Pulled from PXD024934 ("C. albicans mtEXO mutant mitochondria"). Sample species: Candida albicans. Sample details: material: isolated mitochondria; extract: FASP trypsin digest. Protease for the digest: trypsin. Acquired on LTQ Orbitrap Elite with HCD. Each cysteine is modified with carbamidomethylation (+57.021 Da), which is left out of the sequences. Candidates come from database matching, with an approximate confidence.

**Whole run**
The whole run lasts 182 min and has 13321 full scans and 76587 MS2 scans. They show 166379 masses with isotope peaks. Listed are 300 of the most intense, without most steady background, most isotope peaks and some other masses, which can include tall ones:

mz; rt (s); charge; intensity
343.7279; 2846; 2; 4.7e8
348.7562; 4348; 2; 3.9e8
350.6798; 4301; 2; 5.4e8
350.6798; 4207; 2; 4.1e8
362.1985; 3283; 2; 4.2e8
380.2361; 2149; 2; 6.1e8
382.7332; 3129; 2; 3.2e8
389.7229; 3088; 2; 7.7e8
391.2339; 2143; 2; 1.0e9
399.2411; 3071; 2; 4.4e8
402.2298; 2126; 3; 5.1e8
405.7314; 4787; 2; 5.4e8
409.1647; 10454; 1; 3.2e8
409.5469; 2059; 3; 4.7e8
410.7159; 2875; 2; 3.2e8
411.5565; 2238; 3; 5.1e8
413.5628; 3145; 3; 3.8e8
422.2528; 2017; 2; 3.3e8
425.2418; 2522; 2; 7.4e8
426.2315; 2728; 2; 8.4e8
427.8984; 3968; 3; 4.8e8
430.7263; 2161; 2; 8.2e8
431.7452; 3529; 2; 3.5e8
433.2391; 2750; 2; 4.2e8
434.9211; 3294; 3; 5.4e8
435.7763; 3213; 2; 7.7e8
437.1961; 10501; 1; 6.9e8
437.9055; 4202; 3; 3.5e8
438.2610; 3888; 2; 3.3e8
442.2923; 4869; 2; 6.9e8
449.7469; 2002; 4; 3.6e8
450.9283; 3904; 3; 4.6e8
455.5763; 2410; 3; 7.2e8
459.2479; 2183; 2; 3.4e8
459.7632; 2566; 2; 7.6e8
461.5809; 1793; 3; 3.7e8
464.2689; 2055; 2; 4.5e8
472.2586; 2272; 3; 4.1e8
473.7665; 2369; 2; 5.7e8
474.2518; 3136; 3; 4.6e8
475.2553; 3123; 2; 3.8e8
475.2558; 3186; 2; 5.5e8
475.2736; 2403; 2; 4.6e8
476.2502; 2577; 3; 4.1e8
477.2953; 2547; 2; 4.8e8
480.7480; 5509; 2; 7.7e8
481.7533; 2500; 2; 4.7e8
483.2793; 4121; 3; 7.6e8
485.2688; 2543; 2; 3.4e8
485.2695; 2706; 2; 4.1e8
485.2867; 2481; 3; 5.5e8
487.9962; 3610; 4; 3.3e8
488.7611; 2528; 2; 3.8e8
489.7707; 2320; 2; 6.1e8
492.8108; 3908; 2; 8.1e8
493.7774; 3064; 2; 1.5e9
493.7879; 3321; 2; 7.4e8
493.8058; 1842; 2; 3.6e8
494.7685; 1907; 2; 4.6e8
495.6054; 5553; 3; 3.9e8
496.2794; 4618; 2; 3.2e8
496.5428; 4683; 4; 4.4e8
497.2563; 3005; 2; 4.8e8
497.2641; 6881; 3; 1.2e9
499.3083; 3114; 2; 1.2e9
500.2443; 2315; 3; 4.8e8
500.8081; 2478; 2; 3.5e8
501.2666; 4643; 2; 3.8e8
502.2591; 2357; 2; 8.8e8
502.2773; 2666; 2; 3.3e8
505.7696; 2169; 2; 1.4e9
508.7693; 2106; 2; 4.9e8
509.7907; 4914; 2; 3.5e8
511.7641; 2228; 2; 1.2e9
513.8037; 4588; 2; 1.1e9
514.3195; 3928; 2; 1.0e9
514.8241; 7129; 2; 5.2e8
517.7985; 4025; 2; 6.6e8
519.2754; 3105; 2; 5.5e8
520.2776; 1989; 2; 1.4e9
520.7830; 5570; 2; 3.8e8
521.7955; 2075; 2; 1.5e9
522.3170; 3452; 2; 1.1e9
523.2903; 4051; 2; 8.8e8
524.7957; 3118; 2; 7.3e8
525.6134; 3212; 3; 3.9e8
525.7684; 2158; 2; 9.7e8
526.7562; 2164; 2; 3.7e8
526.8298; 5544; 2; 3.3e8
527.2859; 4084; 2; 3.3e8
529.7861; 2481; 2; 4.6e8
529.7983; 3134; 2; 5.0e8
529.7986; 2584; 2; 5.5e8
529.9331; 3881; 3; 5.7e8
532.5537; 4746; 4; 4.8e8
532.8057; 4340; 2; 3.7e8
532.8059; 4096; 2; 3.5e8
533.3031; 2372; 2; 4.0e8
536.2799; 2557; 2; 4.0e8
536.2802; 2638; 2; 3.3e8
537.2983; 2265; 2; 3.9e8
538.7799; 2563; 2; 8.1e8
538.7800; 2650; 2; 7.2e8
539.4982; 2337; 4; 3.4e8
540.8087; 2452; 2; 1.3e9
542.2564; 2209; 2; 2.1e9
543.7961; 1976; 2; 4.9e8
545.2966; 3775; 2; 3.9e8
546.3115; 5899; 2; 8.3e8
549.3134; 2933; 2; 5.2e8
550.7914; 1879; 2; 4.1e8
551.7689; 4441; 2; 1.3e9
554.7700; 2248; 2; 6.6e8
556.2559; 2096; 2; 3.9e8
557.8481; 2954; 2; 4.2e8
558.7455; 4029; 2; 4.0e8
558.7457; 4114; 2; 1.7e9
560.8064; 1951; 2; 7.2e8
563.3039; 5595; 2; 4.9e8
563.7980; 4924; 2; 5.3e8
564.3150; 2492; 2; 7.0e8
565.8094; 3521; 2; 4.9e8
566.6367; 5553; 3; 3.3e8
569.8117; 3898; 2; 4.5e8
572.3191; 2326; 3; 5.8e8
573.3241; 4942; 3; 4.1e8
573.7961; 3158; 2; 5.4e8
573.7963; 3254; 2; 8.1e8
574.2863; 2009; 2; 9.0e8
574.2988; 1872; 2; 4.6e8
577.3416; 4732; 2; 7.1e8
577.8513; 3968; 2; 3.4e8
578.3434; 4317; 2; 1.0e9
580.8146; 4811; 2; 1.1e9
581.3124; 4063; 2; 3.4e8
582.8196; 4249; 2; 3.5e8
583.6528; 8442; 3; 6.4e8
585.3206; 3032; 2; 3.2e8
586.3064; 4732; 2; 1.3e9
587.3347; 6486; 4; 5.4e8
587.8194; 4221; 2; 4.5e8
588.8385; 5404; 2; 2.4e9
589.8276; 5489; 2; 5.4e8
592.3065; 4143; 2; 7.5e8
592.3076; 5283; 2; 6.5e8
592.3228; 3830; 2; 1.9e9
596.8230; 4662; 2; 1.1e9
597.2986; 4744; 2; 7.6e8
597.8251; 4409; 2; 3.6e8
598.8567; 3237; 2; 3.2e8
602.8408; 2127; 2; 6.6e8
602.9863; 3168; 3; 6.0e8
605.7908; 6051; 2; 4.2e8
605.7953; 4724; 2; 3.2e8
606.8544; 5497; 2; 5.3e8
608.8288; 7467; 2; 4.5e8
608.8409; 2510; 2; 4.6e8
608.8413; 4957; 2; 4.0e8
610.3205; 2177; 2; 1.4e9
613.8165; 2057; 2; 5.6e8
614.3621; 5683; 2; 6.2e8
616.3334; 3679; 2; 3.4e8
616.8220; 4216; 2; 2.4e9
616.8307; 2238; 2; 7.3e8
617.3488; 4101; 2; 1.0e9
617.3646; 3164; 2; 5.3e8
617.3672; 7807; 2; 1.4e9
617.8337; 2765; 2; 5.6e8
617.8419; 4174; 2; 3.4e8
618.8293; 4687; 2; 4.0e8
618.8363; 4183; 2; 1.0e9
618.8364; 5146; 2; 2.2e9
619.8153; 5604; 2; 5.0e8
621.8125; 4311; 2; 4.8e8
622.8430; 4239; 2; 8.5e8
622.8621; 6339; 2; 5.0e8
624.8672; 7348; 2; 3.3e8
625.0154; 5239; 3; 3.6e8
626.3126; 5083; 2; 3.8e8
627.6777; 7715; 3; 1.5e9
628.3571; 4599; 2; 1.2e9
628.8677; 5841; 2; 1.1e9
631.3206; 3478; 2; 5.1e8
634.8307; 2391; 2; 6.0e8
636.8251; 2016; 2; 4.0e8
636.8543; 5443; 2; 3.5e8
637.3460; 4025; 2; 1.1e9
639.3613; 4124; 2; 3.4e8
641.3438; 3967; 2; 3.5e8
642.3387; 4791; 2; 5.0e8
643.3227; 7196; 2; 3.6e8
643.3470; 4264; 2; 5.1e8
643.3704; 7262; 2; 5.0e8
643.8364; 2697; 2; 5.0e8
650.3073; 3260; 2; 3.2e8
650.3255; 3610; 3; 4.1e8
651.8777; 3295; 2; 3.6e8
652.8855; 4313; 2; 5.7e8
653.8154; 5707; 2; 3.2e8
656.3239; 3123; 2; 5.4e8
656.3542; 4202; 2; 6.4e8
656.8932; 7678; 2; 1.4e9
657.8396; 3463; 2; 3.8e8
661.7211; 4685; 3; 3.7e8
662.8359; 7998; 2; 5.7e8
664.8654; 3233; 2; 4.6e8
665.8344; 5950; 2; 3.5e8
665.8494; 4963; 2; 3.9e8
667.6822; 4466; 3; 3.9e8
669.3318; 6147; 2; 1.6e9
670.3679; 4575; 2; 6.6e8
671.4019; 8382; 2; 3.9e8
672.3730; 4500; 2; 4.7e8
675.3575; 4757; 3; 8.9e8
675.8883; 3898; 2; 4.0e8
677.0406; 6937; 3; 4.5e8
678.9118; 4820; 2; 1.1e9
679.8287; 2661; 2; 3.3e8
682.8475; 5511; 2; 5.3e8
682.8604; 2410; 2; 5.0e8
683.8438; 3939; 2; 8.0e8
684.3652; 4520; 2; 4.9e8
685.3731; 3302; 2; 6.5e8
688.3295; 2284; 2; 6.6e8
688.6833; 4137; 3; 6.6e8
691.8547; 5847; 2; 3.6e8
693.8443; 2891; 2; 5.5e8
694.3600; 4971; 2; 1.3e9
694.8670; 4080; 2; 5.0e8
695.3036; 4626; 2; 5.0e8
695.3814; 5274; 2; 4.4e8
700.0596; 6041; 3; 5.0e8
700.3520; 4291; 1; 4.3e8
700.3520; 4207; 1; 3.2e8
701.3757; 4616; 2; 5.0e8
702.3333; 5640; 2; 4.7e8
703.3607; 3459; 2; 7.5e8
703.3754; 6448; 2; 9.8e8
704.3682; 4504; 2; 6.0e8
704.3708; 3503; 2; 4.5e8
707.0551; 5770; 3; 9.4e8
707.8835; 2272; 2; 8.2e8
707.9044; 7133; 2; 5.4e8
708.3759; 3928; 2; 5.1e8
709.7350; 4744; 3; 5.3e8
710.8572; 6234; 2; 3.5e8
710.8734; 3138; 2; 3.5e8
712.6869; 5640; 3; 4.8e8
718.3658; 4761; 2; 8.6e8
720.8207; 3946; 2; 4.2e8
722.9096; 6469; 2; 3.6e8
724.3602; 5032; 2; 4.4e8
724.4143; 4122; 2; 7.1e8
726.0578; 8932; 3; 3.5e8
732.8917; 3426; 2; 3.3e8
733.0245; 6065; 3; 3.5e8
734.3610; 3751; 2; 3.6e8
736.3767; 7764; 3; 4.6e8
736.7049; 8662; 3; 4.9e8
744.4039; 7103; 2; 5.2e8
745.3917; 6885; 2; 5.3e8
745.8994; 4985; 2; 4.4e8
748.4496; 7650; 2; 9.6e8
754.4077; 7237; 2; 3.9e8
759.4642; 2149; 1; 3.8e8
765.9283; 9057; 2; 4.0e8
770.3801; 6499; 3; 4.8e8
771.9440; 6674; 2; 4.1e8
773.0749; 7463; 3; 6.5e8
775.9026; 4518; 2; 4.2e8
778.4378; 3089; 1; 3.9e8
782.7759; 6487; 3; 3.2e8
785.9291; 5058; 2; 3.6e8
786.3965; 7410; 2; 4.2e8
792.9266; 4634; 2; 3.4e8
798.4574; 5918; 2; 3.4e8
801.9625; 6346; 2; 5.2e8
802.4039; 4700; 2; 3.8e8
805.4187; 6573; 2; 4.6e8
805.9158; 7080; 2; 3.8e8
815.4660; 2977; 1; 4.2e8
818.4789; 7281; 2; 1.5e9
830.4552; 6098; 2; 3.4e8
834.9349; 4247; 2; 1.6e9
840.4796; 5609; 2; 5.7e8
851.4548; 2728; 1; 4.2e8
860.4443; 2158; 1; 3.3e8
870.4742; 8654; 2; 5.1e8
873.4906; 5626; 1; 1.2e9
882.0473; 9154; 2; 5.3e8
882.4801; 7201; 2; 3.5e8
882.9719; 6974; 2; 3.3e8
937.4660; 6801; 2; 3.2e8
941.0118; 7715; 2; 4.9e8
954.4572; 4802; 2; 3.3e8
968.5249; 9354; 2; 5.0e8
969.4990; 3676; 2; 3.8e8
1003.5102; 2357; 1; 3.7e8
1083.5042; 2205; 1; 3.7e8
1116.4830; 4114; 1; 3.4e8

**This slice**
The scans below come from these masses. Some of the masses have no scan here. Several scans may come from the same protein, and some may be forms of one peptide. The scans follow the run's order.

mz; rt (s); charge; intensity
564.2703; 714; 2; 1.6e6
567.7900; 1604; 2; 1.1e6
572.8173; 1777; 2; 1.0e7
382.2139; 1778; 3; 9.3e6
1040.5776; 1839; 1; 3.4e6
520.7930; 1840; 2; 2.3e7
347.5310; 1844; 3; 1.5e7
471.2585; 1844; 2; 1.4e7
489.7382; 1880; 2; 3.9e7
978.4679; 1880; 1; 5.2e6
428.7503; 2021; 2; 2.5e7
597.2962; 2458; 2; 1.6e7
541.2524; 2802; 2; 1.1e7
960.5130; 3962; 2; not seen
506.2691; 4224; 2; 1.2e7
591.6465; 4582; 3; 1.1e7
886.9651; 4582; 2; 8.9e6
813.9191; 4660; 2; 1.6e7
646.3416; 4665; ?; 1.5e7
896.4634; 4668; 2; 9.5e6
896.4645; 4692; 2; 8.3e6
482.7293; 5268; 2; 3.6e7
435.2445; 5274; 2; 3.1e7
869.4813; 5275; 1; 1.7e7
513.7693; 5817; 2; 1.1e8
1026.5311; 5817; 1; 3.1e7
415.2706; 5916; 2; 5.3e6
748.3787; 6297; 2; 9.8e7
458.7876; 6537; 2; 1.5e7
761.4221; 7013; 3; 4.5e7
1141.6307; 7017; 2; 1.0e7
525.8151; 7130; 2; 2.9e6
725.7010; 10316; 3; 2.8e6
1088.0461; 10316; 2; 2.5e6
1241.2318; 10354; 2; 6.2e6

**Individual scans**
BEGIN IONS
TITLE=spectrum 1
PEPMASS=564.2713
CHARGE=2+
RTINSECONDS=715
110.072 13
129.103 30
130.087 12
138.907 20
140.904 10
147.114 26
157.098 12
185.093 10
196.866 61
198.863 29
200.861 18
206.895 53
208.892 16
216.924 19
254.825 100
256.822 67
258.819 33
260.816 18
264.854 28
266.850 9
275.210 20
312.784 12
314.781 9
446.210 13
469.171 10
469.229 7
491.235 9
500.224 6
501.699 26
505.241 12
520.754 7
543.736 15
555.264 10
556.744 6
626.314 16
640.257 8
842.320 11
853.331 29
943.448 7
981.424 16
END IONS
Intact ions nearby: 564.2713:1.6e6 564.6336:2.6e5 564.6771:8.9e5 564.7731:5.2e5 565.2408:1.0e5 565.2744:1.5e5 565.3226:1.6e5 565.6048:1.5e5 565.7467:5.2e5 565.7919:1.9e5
Suggested sequence: SPAAQSSSDKK, carrying a sodium ion in place of a proton (+21.982 Da) at an undetermined site
Confidence: 40%
Alternative assignments: other, 60%
Fragment ions: 147.114 y(1) +K, 275.210 y(2) +K, 943.448 y(9), 520.754 y(10) 2+ +P, 185.093 b(2) +SP, 853.331 b(9), 981.424 b(10) +K, 129.103 y(1)-H2O, 130.087 y(1)-NH3, 157.098 a(2), 555.264 prec-H2O 2+

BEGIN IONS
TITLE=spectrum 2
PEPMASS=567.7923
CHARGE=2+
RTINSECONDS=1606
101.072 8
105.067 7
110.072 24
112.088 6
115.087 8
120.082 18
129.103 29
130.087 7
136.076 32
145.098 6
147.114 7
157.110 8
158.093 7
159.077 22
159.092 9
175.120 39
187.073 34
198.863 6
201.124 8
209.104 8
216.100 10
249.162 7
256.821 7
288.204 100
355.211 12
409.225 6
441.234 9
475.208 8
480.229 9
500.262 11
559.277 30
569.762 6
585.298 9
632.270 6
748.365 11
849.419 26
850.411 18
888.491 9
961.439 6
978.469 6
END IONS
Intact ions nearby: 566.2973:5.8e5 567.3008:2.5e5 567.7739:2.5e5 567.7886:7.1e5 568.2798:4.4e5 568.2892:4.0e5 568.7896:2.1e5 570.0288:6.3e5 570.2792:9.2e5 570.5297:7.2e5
Suggested sequence: RQTNPESFR
Confidence: 90%
Alternative assignments: -
Fragment ions: 175.120 y(1) +R, 409.225 y(3) +SF, 850.411 y(7), 978.469 y(8) +Q, 500.262 b(4), 157.110 y(1)-H2O, 158.093 y(1)-NH3, 961.439 y(8)-NH3, 559.277 prec-NH3 2+, 101.072 immonium Q, 112.088 immonium R-NH3, 120.082 immonium F

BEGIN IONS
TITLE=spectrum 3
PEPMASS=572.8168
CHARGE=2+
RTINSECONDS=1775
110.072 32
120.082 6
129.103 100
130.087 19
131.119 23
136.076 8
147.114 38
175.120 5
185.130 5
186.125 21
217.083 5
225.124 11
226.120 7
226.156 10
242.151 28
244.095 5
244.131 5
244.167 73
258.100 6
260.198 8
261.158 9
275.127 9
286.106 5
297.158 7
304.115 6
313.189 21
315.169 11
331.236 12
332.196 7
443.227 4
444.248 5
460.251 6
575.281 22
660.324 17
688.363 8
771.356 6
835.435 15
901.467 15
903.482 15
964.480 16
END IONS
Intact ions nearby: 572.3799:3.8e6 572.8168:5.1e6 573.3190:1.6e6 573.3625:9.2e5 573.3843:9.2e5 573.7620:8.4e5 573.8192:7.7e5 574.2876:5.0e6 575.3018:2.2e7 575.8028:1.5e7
Suggested sequence: LQTDSIKDPK
Confidence: 90%
Alternative assignments: -
Fragment ions: 147.114 y(1) +K, 244.167 y(2) +P, 903.482 y(8), 242.151 b(2) +LQ, 901.467 b(8), 129.103 y(1)-H2O, 130.087 y(1)-NH3, 226.156 y(2)-H2O, 225.124 b(2)-NH3, 286.106 int. TDS-H2O, 304.115 int. TDS, 444.248 int. DSIK

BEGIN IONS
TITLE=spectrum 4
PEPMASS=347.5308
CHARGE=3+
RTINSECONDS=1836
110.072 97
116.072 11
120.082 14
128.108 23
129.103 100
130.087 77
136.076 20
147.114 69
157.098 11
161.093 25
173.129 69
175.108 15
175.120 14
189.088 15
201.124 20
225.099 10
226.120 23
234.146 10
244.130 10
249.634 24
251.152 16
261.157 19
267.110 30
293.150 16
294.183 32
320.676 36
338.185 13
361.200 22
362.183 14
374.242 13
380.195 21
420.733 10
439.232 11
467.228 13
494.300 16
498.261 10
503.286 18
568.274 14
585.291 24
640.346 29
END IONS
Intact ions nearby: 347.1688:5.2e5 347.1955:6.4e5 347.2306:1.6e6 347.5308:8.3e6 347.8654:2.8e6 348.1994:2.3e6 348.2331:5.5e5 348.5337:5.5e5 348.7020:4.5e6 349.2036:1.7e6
Suggested sequence: VTSLHELNK
Confidence: 99%
Alternative assignments: -
Fragment ions: 147.114 y(1) +K, 261.157 y(2) +N, 374.242 y(3) +L, 503.286 y(4) +E, 640.346 y(5) +H, 320.676 y(5) 2+, 420.733 y(7) 2+ +SL, 201.124 b(2) +VT, 129.103 y(1)-H2O, 130.087 y(1)-NH3, 244.130 y(2)-NH3, 173.129 a(2), 161.093 int. TS-CO, 189.088 int. TS, 251.152 int. LH, 267.110 int. HE, 338.185 int. SLH, 362.183 int. LHE-H2O, 380.195 int. LHE, 439.232 int. TSLH, 467.228 int. SLHE, 110.072 immonium H

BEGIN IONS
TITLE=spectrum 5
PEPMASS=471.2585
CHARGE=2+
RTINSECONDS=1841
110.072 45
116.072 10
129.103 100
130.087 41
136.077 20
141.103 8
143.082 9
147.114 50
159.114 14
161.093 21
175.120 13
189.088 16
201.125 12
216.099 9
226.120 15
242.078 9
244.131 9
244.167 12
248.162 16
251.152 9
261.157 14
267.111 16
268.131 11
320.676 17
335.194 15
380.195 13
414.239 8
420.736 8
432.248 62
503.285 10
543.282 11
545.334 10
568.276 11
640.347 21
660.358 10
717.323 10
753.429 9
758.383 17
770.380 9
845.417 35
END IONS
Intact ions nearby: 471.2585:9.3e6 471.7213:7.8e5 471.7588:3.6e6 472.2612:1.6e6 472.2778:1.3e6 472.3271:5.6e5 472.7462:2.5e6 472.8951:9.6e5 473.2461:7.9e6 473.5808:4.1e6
Relative to scan 4, the neutral mass is about 99.07 Da lighter. The two peak together, so the shorter may have broken off the longer in the ion source. Recurring here: that scan's y(1), y(2), y(4), y(5), y(5) 2+ and y(7) 2+.
Suggested sequence: TSLHELNK
Confidence: 99%
Alternative assignments: -
Fragment ions: 147.114 y(1) +K, 261.157 y(2) +N, 503.285 y(4) +EL, 640.347 y(5) +H, 320.676 y(5) 2+, 753.429 y(6) +L, 420.736 y(7) 2+ +S, 189.088 b(2) +TS, 568.276 b(5) +LHE, 129.103 y(1)-H2O, 130.087 y(1)-NH3, 244.131 y(2)-NH3, 161.093 a(2), 380.195 int. LHE, 110.072 immonium H

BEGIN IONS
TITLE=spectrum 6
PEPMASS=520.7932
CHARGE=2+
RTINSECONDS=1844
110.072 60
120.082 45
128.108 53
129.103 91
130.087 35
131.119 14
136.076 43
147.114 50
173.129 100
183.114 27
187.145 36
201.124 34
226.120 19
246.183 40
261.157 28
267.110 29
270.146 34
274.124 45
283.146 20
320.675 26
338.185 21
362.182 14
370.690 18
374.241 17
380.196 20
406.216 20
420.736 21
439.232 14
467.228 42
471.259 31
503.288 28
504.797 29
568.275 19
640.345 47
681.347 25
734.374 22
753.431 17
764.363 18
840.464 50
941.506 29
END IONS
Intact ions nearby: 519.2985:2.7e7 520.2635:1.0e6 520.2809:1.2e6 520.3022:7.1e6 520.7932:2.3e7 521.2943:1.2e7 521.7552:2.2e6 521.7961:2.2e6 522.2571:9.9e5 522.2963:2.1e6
Same neutral mass as scan 4, at another charge and at about the same time. Shared peaks include that scan's b(2), y(1), y(2), y(3), y(4), y(5), y(5) 2+ and y(7) 2+.
Suggested sequence: VTSLHELNK
Confidence: 99%
Alternative assignments: -
Fragment ions: 147.114 y(1) +K, 261.157 y(2) +N, 374.241 y(3) +L, 503.288 y(4) +E, 640.345 y(5) +H, 320.675 y(5) 2+, 753.431 y(6) +L, 840.464 y(7) +S, 420.736 y(7) 2+, 941.506 y(8) +T, 471.259 y(8) 2+, 201.124 b(2) +VT, 129.103 y(1)-H2O, 130.087 y(1)-NH3, 183.114 b(2)-H2O, 270.146 b(3)-H2O, 439.232 b(8)-NH3 2+, 173.129 a(2), 267.110 int. HE, 338.185 int. SLH, 362.182 int. LHE-H2O, 380.196 int. LHE, 467.228 int. SLHE, 110.072 immonium H

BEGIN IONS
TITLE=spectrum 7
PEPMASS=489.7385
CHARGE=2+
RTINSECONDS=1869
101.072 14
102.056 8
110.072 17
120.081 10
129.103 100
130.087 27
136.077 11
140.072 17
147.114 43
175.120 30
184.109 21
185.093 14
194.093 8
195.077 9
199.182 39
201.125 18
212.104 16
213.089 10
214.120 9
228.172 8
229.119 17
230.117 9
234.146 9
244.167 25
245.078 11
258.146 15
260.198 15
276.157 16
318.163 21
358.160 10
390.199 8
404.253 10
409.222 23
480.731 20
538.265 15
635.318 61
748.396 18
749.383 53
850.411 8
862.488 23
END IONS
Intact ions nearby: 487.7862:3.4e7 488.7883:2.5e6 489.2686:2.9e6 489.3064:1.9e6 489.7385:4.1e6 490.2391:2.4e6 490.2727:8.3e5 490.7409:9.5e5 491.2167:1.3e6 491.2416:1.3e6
Against scan 2, the neutral mass is about 156.11 Da lighter. Shared peaks include scan 2's y(1), y(3) and y(7).
Suggested sequence: QTNPESFR
Confidence: 99%
Alternative assignments: -
Fragment ions: 175.120 y(1) +R, 409.222 y(3) +SF, 538.265 y(4) +E, 635.318 y(5) +P, 318.163 y(5) 2+, 850.411 y(7) +TN, 230.117 b(2) +QT, 212.104 b(2)-H2O, 213.089 b(2)-NH3, 101.072 a(1), 480.731 prec-H2O 2+, 102.056 immonium E, 120.081 immonium F

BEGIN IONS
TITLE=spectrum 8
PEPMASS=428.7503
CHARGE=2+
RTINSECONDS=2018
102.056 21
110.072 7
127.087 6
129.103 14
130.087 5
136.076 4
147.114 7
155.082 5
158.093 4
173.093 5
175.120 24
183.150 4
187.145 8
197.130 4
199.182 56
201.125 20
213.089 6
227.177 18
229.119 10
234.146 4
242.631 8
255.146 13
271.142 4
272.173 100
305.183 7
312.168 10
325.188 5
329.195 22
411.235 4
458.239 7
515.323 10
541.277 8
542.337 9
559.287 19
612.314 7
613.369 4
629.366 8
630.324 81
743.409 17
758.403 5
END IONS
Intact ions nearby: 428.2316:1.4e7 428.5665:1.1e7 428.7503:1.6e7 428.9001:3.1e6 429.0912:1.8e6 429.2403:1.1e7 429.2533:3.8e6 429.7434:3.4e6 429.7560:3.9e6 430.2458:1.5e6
Suggested sequence: LLATEGPR
Confidence: 99%
Alternative assignments: -
Fragment ions: 175.120 y(1) +R, 272.173 y(2) +P, 329.195 y(3) +G, 458.239 y(4) +E, 559.287 y(5) +T, 630.324 y(6) +A, 743.409 y(7) +L, 227.177 b(2) +LL, 158.093 y(1)-NH3, 255.146 y(2)-NH3, 312.168 y(3)-NH3, 541.277 y(5)-H2O, 271.142 y(5)-H2O 2+, 612.314 y(6)-H2O, 199.182 a(2), 127.087 int. GP-CO, 155.082 int. GP, 173.093 int. AT, 102.056 immonium E

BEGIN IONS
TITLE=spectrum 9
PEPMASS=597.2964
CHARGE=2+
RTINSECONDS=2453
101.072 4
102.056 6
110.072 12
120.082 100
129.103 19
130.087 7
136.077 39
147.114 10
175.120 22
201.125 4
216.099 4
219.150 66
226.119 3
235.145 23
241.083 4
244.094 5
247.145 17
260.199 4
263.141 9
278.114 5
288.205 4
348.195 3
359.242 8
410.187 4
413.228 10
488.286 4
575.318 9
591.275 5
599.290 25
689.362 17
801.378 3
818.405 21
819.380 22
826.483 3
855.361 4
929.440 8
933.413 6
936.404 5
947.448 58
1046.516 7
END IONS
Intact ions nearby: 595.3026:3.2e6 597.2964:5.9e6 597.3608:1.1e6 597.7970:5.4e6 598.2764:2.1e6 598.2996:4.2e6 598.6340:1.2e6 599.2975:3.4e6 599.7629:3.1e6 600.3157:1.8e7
Suggested sequence: FVEENSEAIR
Confidence: 99%
Alternative assignments: -
Fragment ions: 175.120 y(1) +R, 288.205 y(2) +I, 359.242 y(3) +A, 488.286 y(4) +E, 575.318 y(5) +S, 689.362 y(6) +N, 818.405 y(7) +E, 947.448 y(8) +E, 1046.516 y(9) +V, 247.145 b(2) +FV, 801.378 y(7)-NH3, 929.440 y(8)-H2O, 219.150 a(2), 348.195 a(3), 216.099 int. EN-CO, 244.094 int. EN, 102.056 immonium E, 120.082 immonium F

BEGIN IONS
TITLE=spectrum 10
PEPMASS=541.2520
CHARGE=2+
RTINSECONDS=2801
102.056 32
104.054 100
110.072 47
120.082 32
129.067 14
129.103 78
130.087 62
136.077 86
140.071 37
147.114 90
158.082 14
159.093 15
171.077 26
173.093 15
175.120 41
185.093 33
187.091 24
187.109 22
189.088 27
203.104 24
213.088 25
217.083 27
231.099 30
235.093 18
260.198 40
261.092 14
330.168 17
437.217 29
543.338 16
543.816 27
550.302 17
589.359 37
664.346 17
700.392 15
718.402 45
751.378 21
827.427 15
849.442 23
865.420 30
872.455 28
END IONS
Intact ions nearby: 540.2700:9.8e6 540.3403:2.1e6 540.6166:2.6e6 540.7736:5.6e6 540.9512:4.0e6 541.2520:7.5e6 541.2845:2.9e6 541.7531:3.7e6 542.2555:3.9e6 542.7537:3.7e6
Suggested sequence: TDNSNLFDR
Confidence: 99%
Alternative assignments: -
Fragment ions: 175.120 y(1) +R, 437.217 y(3) +FD, 550.302 y(4) +L, 664.346 y(5) +N, 751.378 y(6) +S, 865.420 y(7) +N, 217.083 b(2) +TD, 189.088 a(2), 120.082 immonium F

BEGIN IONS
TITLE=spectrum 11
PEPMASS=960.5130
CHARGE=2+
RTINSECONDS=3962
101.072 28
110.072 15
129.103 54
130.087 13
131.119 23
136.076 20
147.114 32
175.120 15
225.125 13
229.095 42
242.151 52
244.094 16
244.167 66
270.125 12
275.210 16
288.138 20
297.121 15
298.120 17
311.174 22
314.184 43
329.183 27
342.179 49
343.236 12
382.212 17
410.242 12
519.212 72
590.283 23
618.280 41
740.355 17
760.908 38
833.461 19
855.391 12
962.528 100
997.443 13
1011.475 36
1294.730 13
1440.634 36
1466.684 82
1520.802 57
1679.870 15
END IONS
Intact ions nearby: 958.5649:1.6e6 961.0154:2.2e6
Suggested sequence: LQSAPEGTYNGSLDVIKK
Confidence: 90%
Alternative assignments: -
Fragment ions: 147.114 y(1) +K, 275.210 y(2) +K, 1520.802 y(14), 760.908 y(14) 2+, 242.151 b(2) +LQ, 329.183 b(3) +S, 129.103 y(1)-H2O, 130.087 y(1)-NH3, 225.125 b(2)-NH3, 311.174 b(3)-H2O, 382.212 b(4)-H2O, 101.072 immonium Q, 136.076 immonium Y

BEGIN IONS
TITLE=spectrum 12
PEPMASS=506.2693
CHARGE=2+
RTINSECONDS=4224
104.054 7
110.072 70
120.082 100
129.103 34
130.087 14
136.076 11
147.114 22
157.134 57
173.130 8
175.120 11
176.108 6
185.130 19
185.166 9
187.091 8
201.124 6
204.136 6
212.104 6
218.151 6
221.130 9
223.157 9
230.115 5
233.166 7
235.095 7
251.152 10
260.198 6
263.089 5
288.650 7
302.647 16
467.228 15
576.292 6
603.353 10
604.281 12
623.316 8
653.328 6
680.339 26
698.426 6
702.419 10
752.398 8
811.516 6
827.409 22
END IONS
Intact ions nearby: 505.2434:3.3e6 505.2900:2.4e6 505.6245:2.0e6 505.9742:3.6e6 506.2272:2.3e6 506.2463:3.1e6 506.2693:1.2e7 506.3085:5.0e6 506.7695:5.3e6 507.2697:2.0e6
Suggested sequence: ALFGGNSFAK
Confidence: 99%
Alternative assignments: -
Fragment ions: 147.114 y(1) +K, 218.151 y(2) +A, 623.316 y(6), 680.339 y(7) +G, 827.409 y(8) +F, 185.130 b(2) +AL, 129.103 y(1)-H2O, 130.087 y(1)-NH3, 201.124 y(2)-NH3, 157.134 a(2), 120.082 immonium F

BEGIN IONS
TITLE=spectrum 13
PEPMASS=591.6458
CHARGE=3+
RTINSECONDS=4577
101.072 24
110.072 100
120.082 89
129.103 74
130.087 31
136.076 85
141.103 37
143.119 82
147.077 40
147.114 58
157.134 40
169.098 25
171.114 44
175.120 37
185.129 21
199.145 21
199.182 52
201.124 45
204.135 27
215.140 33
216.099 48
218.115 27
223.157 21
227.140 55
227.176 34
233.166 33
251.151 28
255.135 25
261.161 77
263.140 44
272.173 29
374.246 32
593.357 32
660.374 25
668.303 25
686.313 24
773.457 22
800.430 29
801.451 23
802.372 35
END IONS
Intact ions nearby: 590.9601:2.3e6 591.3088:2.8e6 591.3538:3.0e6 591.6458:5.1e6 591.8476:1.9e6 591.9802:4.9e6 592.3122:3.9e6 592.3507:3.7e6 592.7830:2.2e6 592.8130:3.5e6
Suggested sequence: SSHSSSLVSQLNQTLGK
Confidence: 90%
Alternative assignments: -
Fragment ions: 147.114 y(1) +K, 204.135 y(2) +G, 660.374 y(6), 773.457 y(7) +L, 686.313 b(7), 129.103 y(1)-H2O, 130.087 y(1)-NH3, 201.124 y(4)-NH3 2+, 668.303 b(7)-H2O, 147.077 a(2), 101.072 immonium Q, 110.072 immonium H

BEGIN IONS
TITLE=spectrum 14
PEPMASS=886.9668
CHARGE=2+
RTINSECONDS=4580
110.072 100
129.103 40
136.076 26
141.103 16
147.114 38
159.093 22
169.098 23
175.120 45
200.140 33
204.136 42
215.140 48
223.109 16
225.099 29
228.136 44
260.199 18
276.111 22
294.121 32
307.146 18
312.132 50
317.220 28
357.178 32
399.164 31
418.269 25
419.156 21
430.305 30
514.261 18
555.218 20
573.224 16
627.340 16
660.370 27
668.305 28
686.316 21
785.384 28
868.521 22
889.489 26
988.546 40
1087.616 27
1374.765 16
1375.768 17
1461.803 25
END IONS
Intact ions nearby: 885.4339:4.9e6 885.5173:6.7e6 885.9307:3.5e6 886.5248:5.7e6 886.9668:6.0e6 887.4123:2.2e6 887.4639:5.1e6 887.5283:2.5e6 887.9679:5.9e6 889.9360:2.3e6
Same neutral mass as scan 13, at another charge and at about the same time. Recurring here: that scan's b(7), y(1), y(2) and y(6).
Suggested sequence: SSHSSSLVSQLNQTLGK
Confidence: 99%
Alternative assignments: -
Fragment ions: 147.114 y(1) +K, 204.136 y(2) +G, 317.220 y(3) +L, 418.269 y(4) +T, 660.370 y(6) +NQ, 988.546 y(9) +SQL, 1087.616 y(10) +V, 1374.765 y(13) +SSL, 1461.803 y(14) +S, 312.132 b(3) +SSH, 399.164 b(4) +S, 573.224 b(6) +SS, 686.316 b(7) +L, 785.384 b(8) +V, 129.103 y(1)-H2O, 294.121 b(3)-H2O, 555.218 b(6)-H2O, 668.305 b(7)-H2O, 200.140 int. LN-CO, 215.140 int. TL, 225.099 int. SH, 228.136 int. LN, 110.072 immonium H, 1375.768 y(13) 13C

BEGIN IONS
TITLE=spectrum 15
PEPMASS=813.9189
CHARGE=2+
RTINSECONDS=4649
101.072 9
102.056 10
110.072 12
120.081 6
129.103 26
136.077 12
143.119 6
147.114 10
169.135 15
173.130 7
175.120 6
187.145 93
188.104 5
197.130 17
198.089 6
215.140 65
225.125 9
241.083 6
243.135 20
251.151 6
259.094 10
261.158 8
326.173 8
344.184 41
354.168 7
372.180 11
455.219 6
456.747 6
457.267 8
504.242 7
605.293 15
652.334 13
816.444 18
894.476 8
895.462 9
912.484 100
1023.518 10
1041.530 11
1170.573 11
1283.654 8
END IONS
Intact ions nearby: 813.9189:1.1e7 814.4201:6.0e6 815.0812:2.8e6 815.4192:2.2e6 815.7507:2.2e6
Suggested sequence: TIELEEPPLTQDNK
Confidence: 99%
Alternative assignments: -
Fragment ions: 147.114 y(1) +K, 261.158 y(2) +N, 504.242 y(4) +QD, 605.293 y(5) +T, 912.484 y(8) +PPL, 456.747 y(8) 2+, 1041.530 y(9) +E, 1170.573 y(10) +E, 1283.654 y(11) +L, 215.140 b(2) +TI, 344.184 b(3) +E, 457.267 b(4) +L, 129.103 y(1)-H2O, 894.476 y(8)-H2O, 895.462 y(8)-NH3, 1023.518 y(9)-H2O, 197.130 b(2)-H2O, 326.173 b(3)-H2O, 187.145 a(2), 225.125 int. IE-H2O, 241.083 int. EE-H2O, 243.135 int. IE, 259.094 int. EE, 354.168 int. ELE-H2O, 372.180 int. ELE, 652.334 int. PPLTQD, 101.072 immonium Q, 102.056 immonium E

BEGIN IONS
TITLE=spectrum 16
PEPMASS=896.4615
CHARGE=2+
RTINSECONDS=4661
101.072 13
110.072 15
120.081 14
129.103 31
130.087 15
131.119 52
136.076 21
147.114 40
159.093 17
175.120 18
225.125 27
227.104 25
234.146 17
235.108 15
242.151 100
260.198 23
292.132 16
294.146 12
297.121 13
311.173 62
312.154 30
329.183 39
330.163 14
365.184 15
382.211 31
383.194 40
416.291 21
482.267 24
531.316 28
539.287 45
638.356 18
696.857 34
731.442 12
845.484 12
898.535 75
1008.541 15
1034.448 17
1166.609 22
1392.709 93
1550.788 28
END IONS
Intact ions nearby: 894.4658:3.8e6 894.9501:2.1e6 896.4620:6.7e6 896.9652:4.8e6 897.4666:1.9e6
Relative to scan 11, the neutral mass is about 128.10 Da lighter. The peaks in common include scan 11's b(2), b(3) and y(1). Moved by the same mass, divided by the ion's charge: scan 11's y(14) to 1392.709 (y(13) here), y(14) 2+ to 696.857 (y(13) 2+ here).
Suggested sequence: LQSAPEGTYNGSLDVIK
Confidence: 99%
Alternative assignments: -
Fragment ions: 147.114 y(1) +K, 260.198 y(2) +I, 731.442 y(7), 845.484 y(8) +N, 1008.541 y(9) +Y, 1166.609 y(11) +GT, 1392.709 y(13) +PE, 696.857 y(13) 2+, 1550.788 y(15) +SA, 242.151 b(2) +LQ, 329.183 b(3) +S, 129.103 y(1)-H2O, 130.087 y(1)-NH3, 225.125 b(2)-NH3, 311.173 b(3)-H2O, 312.154 b(3)-NH3, 382.211 b(4)-H2O, 383.194 b(4)-NH3, 227.104 int. PE, 101.072 immonium Q, 136.076 immonium Y

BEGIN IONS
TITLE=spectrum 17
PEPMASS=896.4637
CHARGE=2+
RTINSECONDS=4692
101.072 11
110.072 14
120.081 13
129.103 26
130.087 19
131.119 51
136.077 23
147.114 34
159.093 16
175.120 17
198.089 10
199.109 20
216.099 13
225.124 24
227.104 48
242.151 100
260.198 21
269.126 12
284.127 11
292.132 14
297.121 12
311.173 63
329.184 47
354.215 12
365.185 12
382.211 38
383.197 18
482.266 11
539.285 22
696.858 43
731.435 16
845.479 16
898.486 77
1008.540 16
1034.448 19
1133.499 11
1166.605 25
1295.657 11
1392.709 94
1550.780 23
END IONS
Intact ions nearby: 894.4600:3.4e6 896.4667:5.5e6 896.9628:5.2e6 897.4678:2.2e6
Same precursor as scan 16. Shared peaks include scan 16's y(2), y(7), y(8), y(9), y(11), y(13), y(13) 2+ and y(15).
Suggested sequence: LQSAPEGTYNGSLDVIK
Confidence: 99%
Alternative assignments: -
Fragment ions: 147.114 y(1) +K, 260.198 y(2) +I, 731.435 y(7), 845.479 y(8) +N, 1008.540 y(9) +Y, 1166.605 y(11) +GT, 1295.657 y(12) +E, 1392.709 y(13) +P, 696.858 y(13) 2+, 1550.780 y(15) +SA, 242.151 b(2) +LQ, 329.184 b(3) +S, 129.103 y(1)-H2O, 130.087 y(1)-NH3, 225.124 b(2)-NH3, 311.173 b(3)-H2O, 382.211 b(4)-H2O, 383.197 b(4)-NH3, 198.089 int. QS-H2O, 199.109 int. PE-CO, 216.099 int. QS, 227.104 int. PE, 284.127 int. PEG, 101.072 immonium Q, 136.077 immonium Y

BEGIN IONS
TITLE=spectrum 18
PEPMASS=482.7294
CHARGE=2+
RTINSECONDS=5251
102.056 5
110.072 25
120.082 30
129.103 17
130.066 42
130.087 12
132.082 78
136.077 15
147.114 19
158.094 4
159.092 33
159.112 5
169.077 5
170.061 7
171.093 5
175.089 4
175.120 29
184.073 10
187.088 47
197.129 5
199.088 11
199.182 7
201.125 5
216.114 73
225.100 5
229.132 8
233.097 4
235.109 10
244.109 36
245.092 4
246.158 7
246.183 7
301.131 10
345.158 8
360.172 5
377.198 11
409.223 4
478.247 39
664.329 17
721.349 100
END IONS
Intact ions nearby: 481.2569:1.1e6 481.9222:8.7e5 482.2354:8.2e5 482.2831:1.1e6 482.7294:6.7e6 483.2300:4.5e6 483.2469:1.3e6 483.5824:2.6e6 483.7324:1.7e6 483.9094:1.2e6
Suggested sequence: GWGWTMAR
Confidence: 99%
Alternative assignments: -
Fragment ions: 175.120 y(1) +R, 246.158 y(2) +A, 377.198 y(3) +M, 478.247 y(4) +T, 664.329 y(5) +W, 721.349 y(6) +G, 244.109 b(2) +GW, 301.131 b(3) +G, 158.094 y(1)-NH3, 229.132 y(2)-NH3, 360.172 y(3)-NH3, 216.114 a(2), 233.097 int. TM, 345.158 int. GWT, 159.092 immonium W

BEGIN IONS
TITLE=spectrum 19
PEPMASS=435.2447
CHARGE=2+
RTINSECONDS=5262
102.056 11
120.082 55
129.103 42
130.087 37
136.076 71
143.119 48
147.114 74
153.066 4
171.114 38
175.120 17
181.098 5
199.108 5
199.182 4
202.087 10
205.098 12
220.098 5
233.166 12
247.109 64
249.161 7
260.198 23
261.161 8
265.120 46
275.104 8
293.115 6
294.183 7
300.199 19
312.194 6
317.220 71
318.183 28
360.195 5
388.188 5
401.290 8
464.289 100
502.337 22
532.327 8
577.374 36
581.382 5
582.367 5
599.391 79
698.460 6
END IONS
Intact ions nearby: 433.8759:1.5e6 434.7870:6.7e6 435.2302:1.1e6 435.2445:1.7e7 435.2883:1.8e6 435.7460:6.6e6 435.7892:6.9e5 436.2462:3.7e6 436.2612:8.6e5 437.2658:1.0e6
Suggested sequence: EYIFGLK
Confidence: 99%
Alternative assignments: -
Fragment ions: 147.114 y(1) +K, 260.198 y(2) +L, 317.220 y(3) +G, 464.289 y(4) +F, 577.374 y(5) +I, 293.115 b(2) +EY, 129.103 y(1)-H2O, 130.087 y(1)-NH3, 275.104 b(2)-H2O, 388.188 b(3)-H2O, 102.056 a(1), 265.120 a(2), 205.098 int. FG, 233.166 int. IF-CO, 261.161 int. IF, 318.183 int. IFG, 120.082 immonium F, 136.076 immonium Y
Looks chimeric with: GLVPTLIR/2 at m/z 434.79, with 171.114 b(2), 175.120 y(1), 401.290 y(3), 502.337 y(4), 599.391 y(5), 698.460 y(6)

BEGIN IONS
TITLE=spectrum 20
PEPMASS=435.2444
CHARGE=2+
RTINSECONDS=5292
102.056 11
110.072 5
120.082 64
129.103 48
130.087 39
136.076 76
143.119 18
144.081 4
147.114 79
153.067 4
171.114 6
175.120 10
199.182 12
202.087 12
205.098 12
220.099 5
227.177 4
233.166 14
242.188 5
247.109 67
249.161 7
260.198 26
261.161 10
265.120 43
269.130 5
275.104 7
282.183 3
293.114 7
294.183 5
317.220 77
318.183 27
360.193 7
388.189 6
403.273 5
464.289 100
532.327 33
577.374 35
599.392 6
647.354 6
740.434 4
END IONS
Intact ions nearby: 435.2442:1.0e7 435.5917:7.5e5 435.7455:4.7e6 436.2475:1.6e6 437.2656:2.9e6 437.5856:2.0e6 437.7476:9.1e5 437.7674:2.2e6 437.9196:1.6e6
Same precursor as scan 19. Shared peaks include scan 19's b(2), y(1), y(2), y(3), y(4) and y(5).
Suggested sequence: EYIFGLK
Confidence: 99%
Alternative assignments: -
Fragment ions: 147.114 y(1) +K, 260.198 y(2) +L, 317.220 y(3) +G, 464.289 y(4) +F, 577.374 y(5) +I, 740.434 y(6) +Y, 293.114 b(2) +EY, 129.103 y(1)-H2O, 130.087 y(1)-NH3, 242.188 y(2)-H2O, 275.104 b(2)-H2O, 388.189 b(3)-H2O, 102.056 a(1), 265.120 a(2), 143.119 int. GL-CO, 171.114 int. GL, 205.098 int. FG, 233.166 int. IF-CO, 261.161 int. IF, 318.183 int. IFG, 120.082 immonium F, 136.076 immonium Y

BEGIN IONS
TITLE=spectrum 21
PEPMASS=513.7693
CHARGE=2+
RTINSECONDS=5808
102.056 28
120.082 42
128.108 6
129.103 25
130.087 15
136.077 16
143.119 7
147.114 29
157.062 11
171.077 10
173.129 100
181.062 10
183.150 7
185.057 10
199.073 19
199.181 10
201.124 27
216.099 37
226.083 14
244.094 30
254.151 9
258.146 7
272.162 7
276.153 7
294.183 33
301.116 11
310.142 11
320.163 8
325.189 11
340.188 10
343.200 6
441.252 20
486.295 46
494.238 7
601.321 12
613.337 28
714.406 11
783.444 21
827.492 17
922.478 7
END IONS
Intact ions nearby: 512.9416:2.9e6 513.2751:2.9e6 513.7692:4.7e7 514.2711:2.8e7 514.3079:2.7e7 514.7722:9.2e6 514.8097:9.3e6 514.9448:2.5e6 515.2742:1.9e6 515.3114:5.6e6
Suggested sequence: NEGITAFFK
Confidence: 99%
Alternative assignments: -
Fragment ions: 147.114 y(1) +K, 294.183 y(2) +F, 441.252 y(3) +F, 613.337 y(5) +TA, 783.444 y(7) +GI, 244.094 b(2) +NE, 301.116 b(3) +G, 129.103 y(1)-H2O, 130.087 y(1)-NH3, 226.083 b(2)-H2O, 216.099 a(2), 254.151 int. GIT-H2O, 272.162 int. GIT, 320.163 int. TAF, 343.200 int. GITA, 102.056 immonium E, 120.082 immonium F
Looks chimeric with: SILLDPLEK/2 at m/z 514.31, with 201.124 b(2), 486.295 y(4), 601.321 y(5), 714.406 y(6), 827.492 y(7)

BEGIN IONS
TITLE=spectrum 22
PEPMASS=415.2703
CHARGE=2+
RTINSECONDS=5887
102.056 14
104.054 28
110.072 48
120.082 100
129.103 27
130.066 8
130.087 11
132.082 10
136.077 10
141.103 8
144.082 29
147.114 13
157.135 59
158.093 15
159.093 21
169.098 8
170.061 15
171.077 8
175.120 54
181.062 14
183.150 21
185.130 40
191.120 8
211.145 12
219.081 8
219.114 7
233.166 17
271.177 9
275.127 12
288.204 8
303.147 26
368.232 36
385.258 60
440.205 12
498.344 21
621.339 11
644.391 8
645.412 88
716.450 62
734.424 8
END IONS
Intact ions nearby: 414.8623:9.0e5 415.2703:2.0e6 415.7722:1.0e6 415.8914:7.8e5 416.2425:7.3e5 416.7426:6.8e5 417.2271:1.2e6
Suggested sequence: IAFLPLR
Confidence: 99%
Alternative assignments: -
Fragment ions: 175.120 y(1) +R, 288.204 y(2) +L, 385.258 y(3) +P, 498.344 y(4) +L, 645.412 y(5) +F, 716.450 y(6) +A, 185.130 b(2) +IA, 158.093 y(1)-NH3, 271.177 y(2)-NH3, 368.232 y(3)-NH3, 157.135 a(2), 183.150 int. LP-CO, 191.120 int. AF-CO, 211.145 int. LP, 219.114 int. AF, 120.082 immonium F

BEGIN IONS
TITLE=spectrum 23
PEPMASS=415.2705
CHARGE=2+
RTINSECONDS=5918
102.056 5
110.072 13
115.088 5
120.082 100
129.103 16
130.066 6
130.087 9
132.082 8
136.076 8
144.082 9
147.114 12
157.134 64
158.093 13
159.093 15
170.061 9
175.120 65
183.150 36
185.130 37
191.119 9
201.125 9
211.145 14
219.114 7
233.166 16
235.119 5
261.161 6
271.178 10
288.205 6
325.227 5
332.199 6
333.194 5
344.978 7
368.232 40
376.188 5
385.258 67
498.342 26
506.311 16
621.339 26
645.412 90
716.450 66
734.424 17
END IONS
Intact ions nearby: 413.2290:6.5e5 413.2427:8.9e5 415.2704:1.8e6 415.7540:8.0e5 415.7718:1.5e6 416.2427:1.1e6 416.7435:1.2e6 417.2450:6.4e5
Same precursor as scan 22. The peaks in common include that scan's b(2), y(1), y(2), y(3), y(4), y(5) and y(6).
Suggested sequence: IAFLPLR
Confidence: 99%
Alternative assignments: -
Fragment ions: 175.120 y(1) +R, 288.205 y(2) +L, 385.258 y(3) +P, 498.342 y(4) +L, 645.412 y(5) +F, 716.450 y(6) +A, 185.130 b(2) +IA, 332.199 b(3) +F, 158.093 y(1)-NH3, 271.178 y(2)-NH3, 368.232 y(3)-NH3, 157.134 a(2), 183.150 int. LP-CO, 191.119 int. AF-CO, 211.145 int. LP, 219.114 int. AF, 233.166 int. FL-CO, 261.161 int. FL, 120.082 immonium F

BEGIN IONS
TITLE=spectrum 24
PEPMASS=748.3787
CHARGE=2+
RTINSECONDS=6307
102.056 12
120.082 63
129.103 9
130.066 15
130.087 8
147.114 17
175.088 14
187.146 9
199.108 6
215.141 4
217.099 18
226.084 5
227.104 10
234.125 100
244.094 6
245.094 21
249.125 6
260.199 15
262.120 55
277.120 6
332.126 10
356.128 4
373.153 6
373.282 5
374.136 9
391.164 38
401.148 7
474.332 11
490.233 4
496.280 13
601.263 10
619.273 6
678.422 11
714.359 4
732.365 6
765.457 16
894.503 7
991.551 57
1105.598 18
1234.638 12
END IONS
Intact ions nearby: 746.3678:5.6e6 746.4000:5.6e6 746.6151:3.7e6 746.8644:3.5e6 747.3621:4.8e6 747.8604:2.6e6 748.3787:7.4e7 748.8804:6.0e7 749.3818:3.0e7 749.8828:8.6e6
Suggested sequence: NFENPESGFTILK
Confidence: 99%
Alternative assignments: -
Fragment ions: 147.114 y(1) +K, 260.199 y(2) +L, 373.282 y(3) +I, 474.332 y(4) +T, 678.422 y(6) +GF, 765.457 y(7) +S, 894.503 y(8) +E, 991.551 y(9) +P, 496.280 y(9) 2+, 1105.598 y(10) +N, 1234.638 y(11) +E, 262.120 b(2) +NF, 391.164 b(3) +E, 129.103 y(1)-H2O, 130.087 y(1)-NH3, 245.094 b(2)-NH3, 373.153 b(3)-H2O, 374.136 b(3)-NH3, 234.125 a(2), 187.146 int. TI-CO, 199.108 int. PE-CO, 215.141 int. TI, 226.084 int. EN-H2O, 227.104 int. PE, 244.094 int. EN, 249.125 int. FT, 277.120 int. FE, 619.273 int. PESGFT, 102.056 immonium E, 120.082 immonium F

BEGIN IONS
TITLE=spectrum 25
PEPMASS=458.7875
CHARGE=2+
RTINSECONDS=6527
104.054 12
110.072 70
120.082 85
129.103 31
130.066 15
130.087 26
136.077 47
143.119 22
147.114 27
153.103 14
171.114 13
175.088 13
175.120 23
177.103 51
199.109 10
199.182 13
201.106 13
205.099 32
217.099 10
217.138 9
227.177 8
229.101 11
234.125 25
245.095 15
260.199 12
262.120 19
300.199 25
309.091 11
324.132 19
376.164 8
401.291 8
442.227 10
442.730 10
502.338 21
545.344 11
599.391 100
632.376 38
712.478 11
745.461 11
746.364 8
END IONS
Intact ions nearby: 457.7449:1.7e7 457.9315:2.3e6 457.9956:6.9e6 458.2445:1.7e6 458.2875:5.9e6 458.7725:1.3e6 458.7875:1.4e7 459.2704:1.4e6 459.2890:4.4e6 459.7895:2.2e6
Suggested sequence: GFLPTILR
Confidence: 99%
Alternative assignments: -
Fragment ions: 175.120 y(1) +R, 401.291 y(3) +IL, 502.338 y(4) +T, 599.391 y(5) +P, 300.199 y(5) 2+, 712.478 y(6) +L, 205.099 b(2) +GF, 177.103 a(2), 120.082 immonium F

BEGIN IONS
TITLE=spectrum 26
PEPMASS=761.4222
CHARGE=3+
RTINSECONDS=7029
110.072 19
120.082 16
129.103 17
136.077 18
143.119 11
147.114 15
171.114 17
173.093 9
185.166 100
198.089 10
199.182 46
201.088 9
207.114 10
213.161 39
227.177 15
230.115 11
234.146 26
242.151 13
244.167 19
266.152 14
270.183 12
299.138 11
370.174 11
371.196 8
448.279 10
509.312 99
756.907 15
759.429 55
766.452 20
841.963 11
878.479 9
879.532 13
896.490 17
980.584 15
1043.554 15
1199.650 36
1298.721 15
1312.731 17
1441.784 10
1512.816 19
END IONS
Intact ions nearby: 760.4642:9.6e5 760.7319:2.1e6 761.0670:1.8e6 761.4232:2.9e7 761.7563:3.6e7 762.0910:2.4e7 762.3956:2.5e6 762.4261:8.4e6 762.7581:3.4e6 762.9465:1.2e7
Suggested sequence: VLGSATAGIAEIGVFHPVDTISK
Confidence: 99%
Alternative assignments: -
Fragment ions: 147.114 y(1) +K, 234.146 y(2) +S, 448.279 y(4) +TI, 759.429 y(7) +PVD, 896.490 y(8) +H, 1043.554 y(9) +F, 1199.650 y(11) +GV, 1312.731 y(12) +I, 1441.784 y(13) +E, 1512.816 y(14) +A, 756.907 y(14) 2+, 841.963 y(16) 2+ +GI, 213.161 b(2) +VL, 270.183 b(3) +G, 129.103 y(1)-H2O, 878.479 y(8)-H2O, 185.166 a(2), 143.119 int. LG-CO, 171.114 int. LG, 173.093 int. AT, 201.088 int. AE, 230.115 int. TAG, 242.151 int. AGI, 371.196 int. GIAE, 110.072 immonium H, 120.082 immonium F

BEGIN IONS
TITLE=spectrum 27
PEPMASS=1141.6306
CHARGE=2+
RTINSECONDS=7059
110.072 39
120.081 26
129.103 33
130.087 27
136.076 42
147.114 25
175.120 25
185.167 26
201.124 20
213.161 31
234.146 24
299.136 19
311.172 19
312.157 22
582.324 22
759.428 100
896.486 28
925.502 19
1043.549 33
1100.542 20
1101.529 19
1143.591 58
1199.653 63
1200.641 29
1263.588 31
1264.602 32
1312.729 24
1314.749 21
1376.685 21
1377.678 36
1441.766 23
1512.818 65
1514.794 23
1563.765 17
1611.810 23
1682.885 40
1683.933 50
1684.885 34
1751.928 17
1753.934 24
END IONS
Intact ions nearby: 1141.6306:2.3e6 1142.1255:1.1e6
Same neutral mass as scan 26, at another charge. The peaks in common include that scan's y(2), y(7), y(8), y(9), y(11), y(12), y(13) and y(14).
Suggested sequence: VLGSATAGIAEIGVFHPVDTISK
Confidence: 99%
Alternative assignments: -
Fragment ions: 147.114 y(1) +K, 234.146 y(2) +S, 759.428 y(7), 896.486 y(8) +H, 1043.549 y(9) +F, 1199.653 y(11) +GV, 1312.729 y(12) +I, 1441.766 y(13) +E, 1512.818 y(14) +A, 1682.885 y(16) +GI, 1753.934 y(17) +A, 213.161 b(2) +VL, 129.103 y(1)-H2O, 130.087 y(1)-NH3, 582.324 b(7)-H2O, 185.167 a(2), 201.124 int. IS, 312.157 int. PVD, 110.072 immonium H, 120.081 immonium F

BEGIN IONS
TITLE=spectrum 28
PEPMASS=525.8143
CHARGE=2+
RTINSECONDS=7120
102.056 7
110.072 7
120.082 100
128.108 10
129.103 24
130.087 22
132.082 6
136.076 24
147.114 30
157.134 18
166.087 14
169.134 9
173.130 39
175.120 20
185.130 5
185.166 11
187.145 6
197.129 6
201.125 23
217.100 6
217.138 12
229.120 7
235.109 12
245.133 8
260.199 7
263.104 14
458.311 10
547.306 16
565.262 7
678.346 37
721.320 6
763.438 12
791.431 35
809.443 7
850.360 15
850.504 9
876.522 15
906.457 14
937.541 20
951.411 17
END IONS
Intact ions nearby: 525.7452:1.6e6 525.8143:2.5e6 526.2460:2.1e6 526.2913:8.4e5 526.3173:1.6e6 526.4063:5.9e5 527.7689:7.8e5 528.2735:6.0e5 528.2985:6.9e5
Suggested sequence: unknown

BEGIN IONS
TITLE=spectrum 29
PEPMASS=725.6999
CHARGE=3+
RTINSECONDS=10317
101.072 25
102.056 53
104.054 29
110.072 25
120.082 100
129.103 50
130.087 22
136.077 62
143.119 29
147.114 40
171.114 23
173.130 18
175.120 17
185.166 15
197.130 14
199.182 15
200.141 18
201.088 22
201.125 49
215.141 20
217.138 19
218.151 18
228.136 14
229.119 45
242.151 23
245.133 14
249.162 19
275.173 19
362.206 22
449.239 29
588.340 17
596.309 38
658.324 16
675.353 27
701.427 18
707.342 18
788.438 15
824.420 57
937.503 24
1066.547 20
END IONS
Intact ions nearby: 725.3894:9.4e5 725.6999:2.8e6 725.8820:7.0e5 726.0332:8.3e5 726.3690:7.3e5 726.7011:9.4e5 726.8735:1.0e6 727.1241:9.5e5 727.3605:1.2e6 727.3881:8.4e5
Suggested sequence: LQENLDCEIMEVILQEAK
Confidence: 90%
Alternative assignments: -
Fragment ions: 147.114 y(1) +K, 218.151 y(2) +A, 588.340 y(5) +LQE, 701.427 y(6) +I, 242.151 b(2) +LQ, 129.103 y(1)-H2O, 130.087 y(1)-NH3, 200.141 y(2)-H2O, 201.125 y(2)-NH3, 101.072 immonium Q, 102.056 immonium E, 104.054 immonium M

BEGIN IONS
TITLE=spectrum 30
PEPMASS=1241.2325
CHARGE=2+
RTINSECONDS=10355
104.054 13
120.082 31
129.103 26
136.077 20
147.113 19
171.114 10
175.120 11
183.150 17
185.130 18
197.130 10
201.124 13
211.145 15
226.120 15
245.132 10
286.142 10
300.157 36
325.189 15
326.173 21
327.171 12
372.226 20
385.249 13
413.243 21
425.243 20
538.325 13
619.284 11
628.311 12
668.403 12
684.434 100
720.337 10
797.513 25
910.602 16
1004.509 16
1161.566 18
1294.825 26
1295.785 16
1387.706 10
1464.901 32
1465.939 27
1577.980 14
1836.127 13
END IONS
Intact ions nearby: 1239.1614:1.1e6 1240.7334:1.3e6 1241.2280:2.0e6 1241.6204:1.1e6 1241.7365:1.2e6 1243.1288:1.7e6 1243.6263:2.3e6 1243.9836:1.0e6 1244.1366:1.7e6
Suggested sequence: ALMSATAGSLIGIGEVVLLPLDVLK at M+1
Confidence: 90%
Alternative assignments: -
Fragment ions: 147.113 y(1) +K, 684.434 y(6), 797.513 y(7) +L, 910.602 y(8) +L, 1464.901 y(14), 1577.980 y(15) +I, 185.130 b(2) +AL, 129.103 y(1)-H2O, 628.311 b(7)-H2O, 286.142 int. GEV, 300.157 int. IGE, 326.173 int. PLD, 425.243 int. PLDV, 538.325 int. PLDVL, 104.054 immonium M

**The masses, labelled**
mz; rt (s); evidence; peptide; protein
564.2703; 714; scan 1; SPAAQSSSDKK + a sodium ion in place of a proton (+21.982 Da) (site open) (only a guess); YHM1, if the peptide is right
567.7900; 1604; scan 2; RQTNPESFR; YHM1
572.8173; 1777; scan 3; LQTDSIKDPK; YMC1
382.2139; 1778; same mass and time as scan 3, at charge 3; LQTDSIKDPK; YMC1
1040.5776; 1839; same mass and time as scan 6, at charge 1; VTSLHELNK; YHM1
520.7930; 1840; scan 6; VTSLHELNK; YHM1
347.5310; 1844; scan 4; VTSLHELNK; YHM1
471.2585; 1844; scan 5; TSLHELNK; YHM1
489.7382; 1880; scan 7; QTNPESFR; YHM1
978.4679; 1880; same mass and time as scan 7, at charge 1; QTNPESFR; YHM1
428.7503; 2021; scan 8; LLATEGPR; YMC1
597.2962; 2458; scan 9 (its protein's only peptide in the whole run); FVEENSEAIR; Protein ILM1 (A0A1D8PD24) (rests on one peptide)
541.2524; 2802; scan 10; TDNSNLFDR; HBR1
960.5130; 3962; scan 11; LQSAPEGTYNGSLDVIKK; YMC1
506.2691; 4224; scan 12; ALFGGNSFAK; YHM1
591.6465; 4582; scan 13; SSHSSSLVSQLNQTLGK; HBR1
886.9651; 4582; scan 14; SSHSSSLVSQLNQTLGK; HBR1
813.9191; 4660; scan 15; TIELEEPPLTQDNK; YMC1
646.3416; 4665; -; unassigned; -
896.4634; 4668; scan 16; LQSAPEGTYNGSLDVIK; YMC1
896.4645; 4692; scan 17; LQSAPEGTYNGSLDVIK; YMC1
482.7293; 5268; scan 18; GWGWTMAR; YHM1
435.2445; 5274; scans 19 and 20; EYIFGLK; YHM1
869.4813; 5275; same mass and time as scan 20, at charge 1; EYIFGLK; YHM1
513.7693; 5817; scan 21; NEGITAFFK; YHM1
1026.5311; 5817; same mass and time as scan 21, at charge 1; NEGITAFFK; YHM1
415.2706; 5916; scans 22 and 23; IAFLPLR; MNN10
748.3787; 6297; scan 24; NFENPESGFTILK; YHM1
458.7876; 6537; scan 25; GFLPTILR; YMC1
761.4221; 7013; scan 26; VLGSATAGIAEIGVFHPVDTISK; YHM1
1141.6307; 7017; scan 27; VLGSATAGIAEIGVFHPVDTISK; YHM1
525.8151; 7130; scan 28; unassigned; -
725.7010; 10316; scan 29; LQENLDCEIMEVILQEAK; HBR1
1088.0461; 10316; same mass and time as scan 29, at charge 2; LQENLDCEIMEVILQEAK; HBR1
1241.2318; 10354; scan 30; ALMSATAGSLIGIGEVVLLPLDVLK at M+1; YHM1

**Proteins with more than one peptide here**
- Scans 2, 4, 5, 6, 7, 12, 18, 19, 20, 21, 24, 26, 27 and 30: 11 peptides of Mitochondrial thiamine pyrophosphate carrier 1 (YHM1, A0A1D8PPR4). These scans cover residues 19-41, 50-58, 124-148, 151-159, 177-184, 191-207, 246-258 and 263-271 of its 304 residues. Scan 1 may belong here too.
- Scans 3, 8, 11, 15, 16, 17 and 25: 6 peptides of Mitochondrial thiamine pyrophosphate carrier 1 (YMC1, Q59WC2). These scans cover residues 2-15, 45-70, 240-249 and 272-279 of its 299 residues.
- Scans 10, 13, 14 and 29: 3 peptides of Adenylate kinase isoenzyme 6 homolog HBR1 (HBR1, Q8TG40). These scans cover residues 23-39, 113-121 and 132-149 of its 248 residues.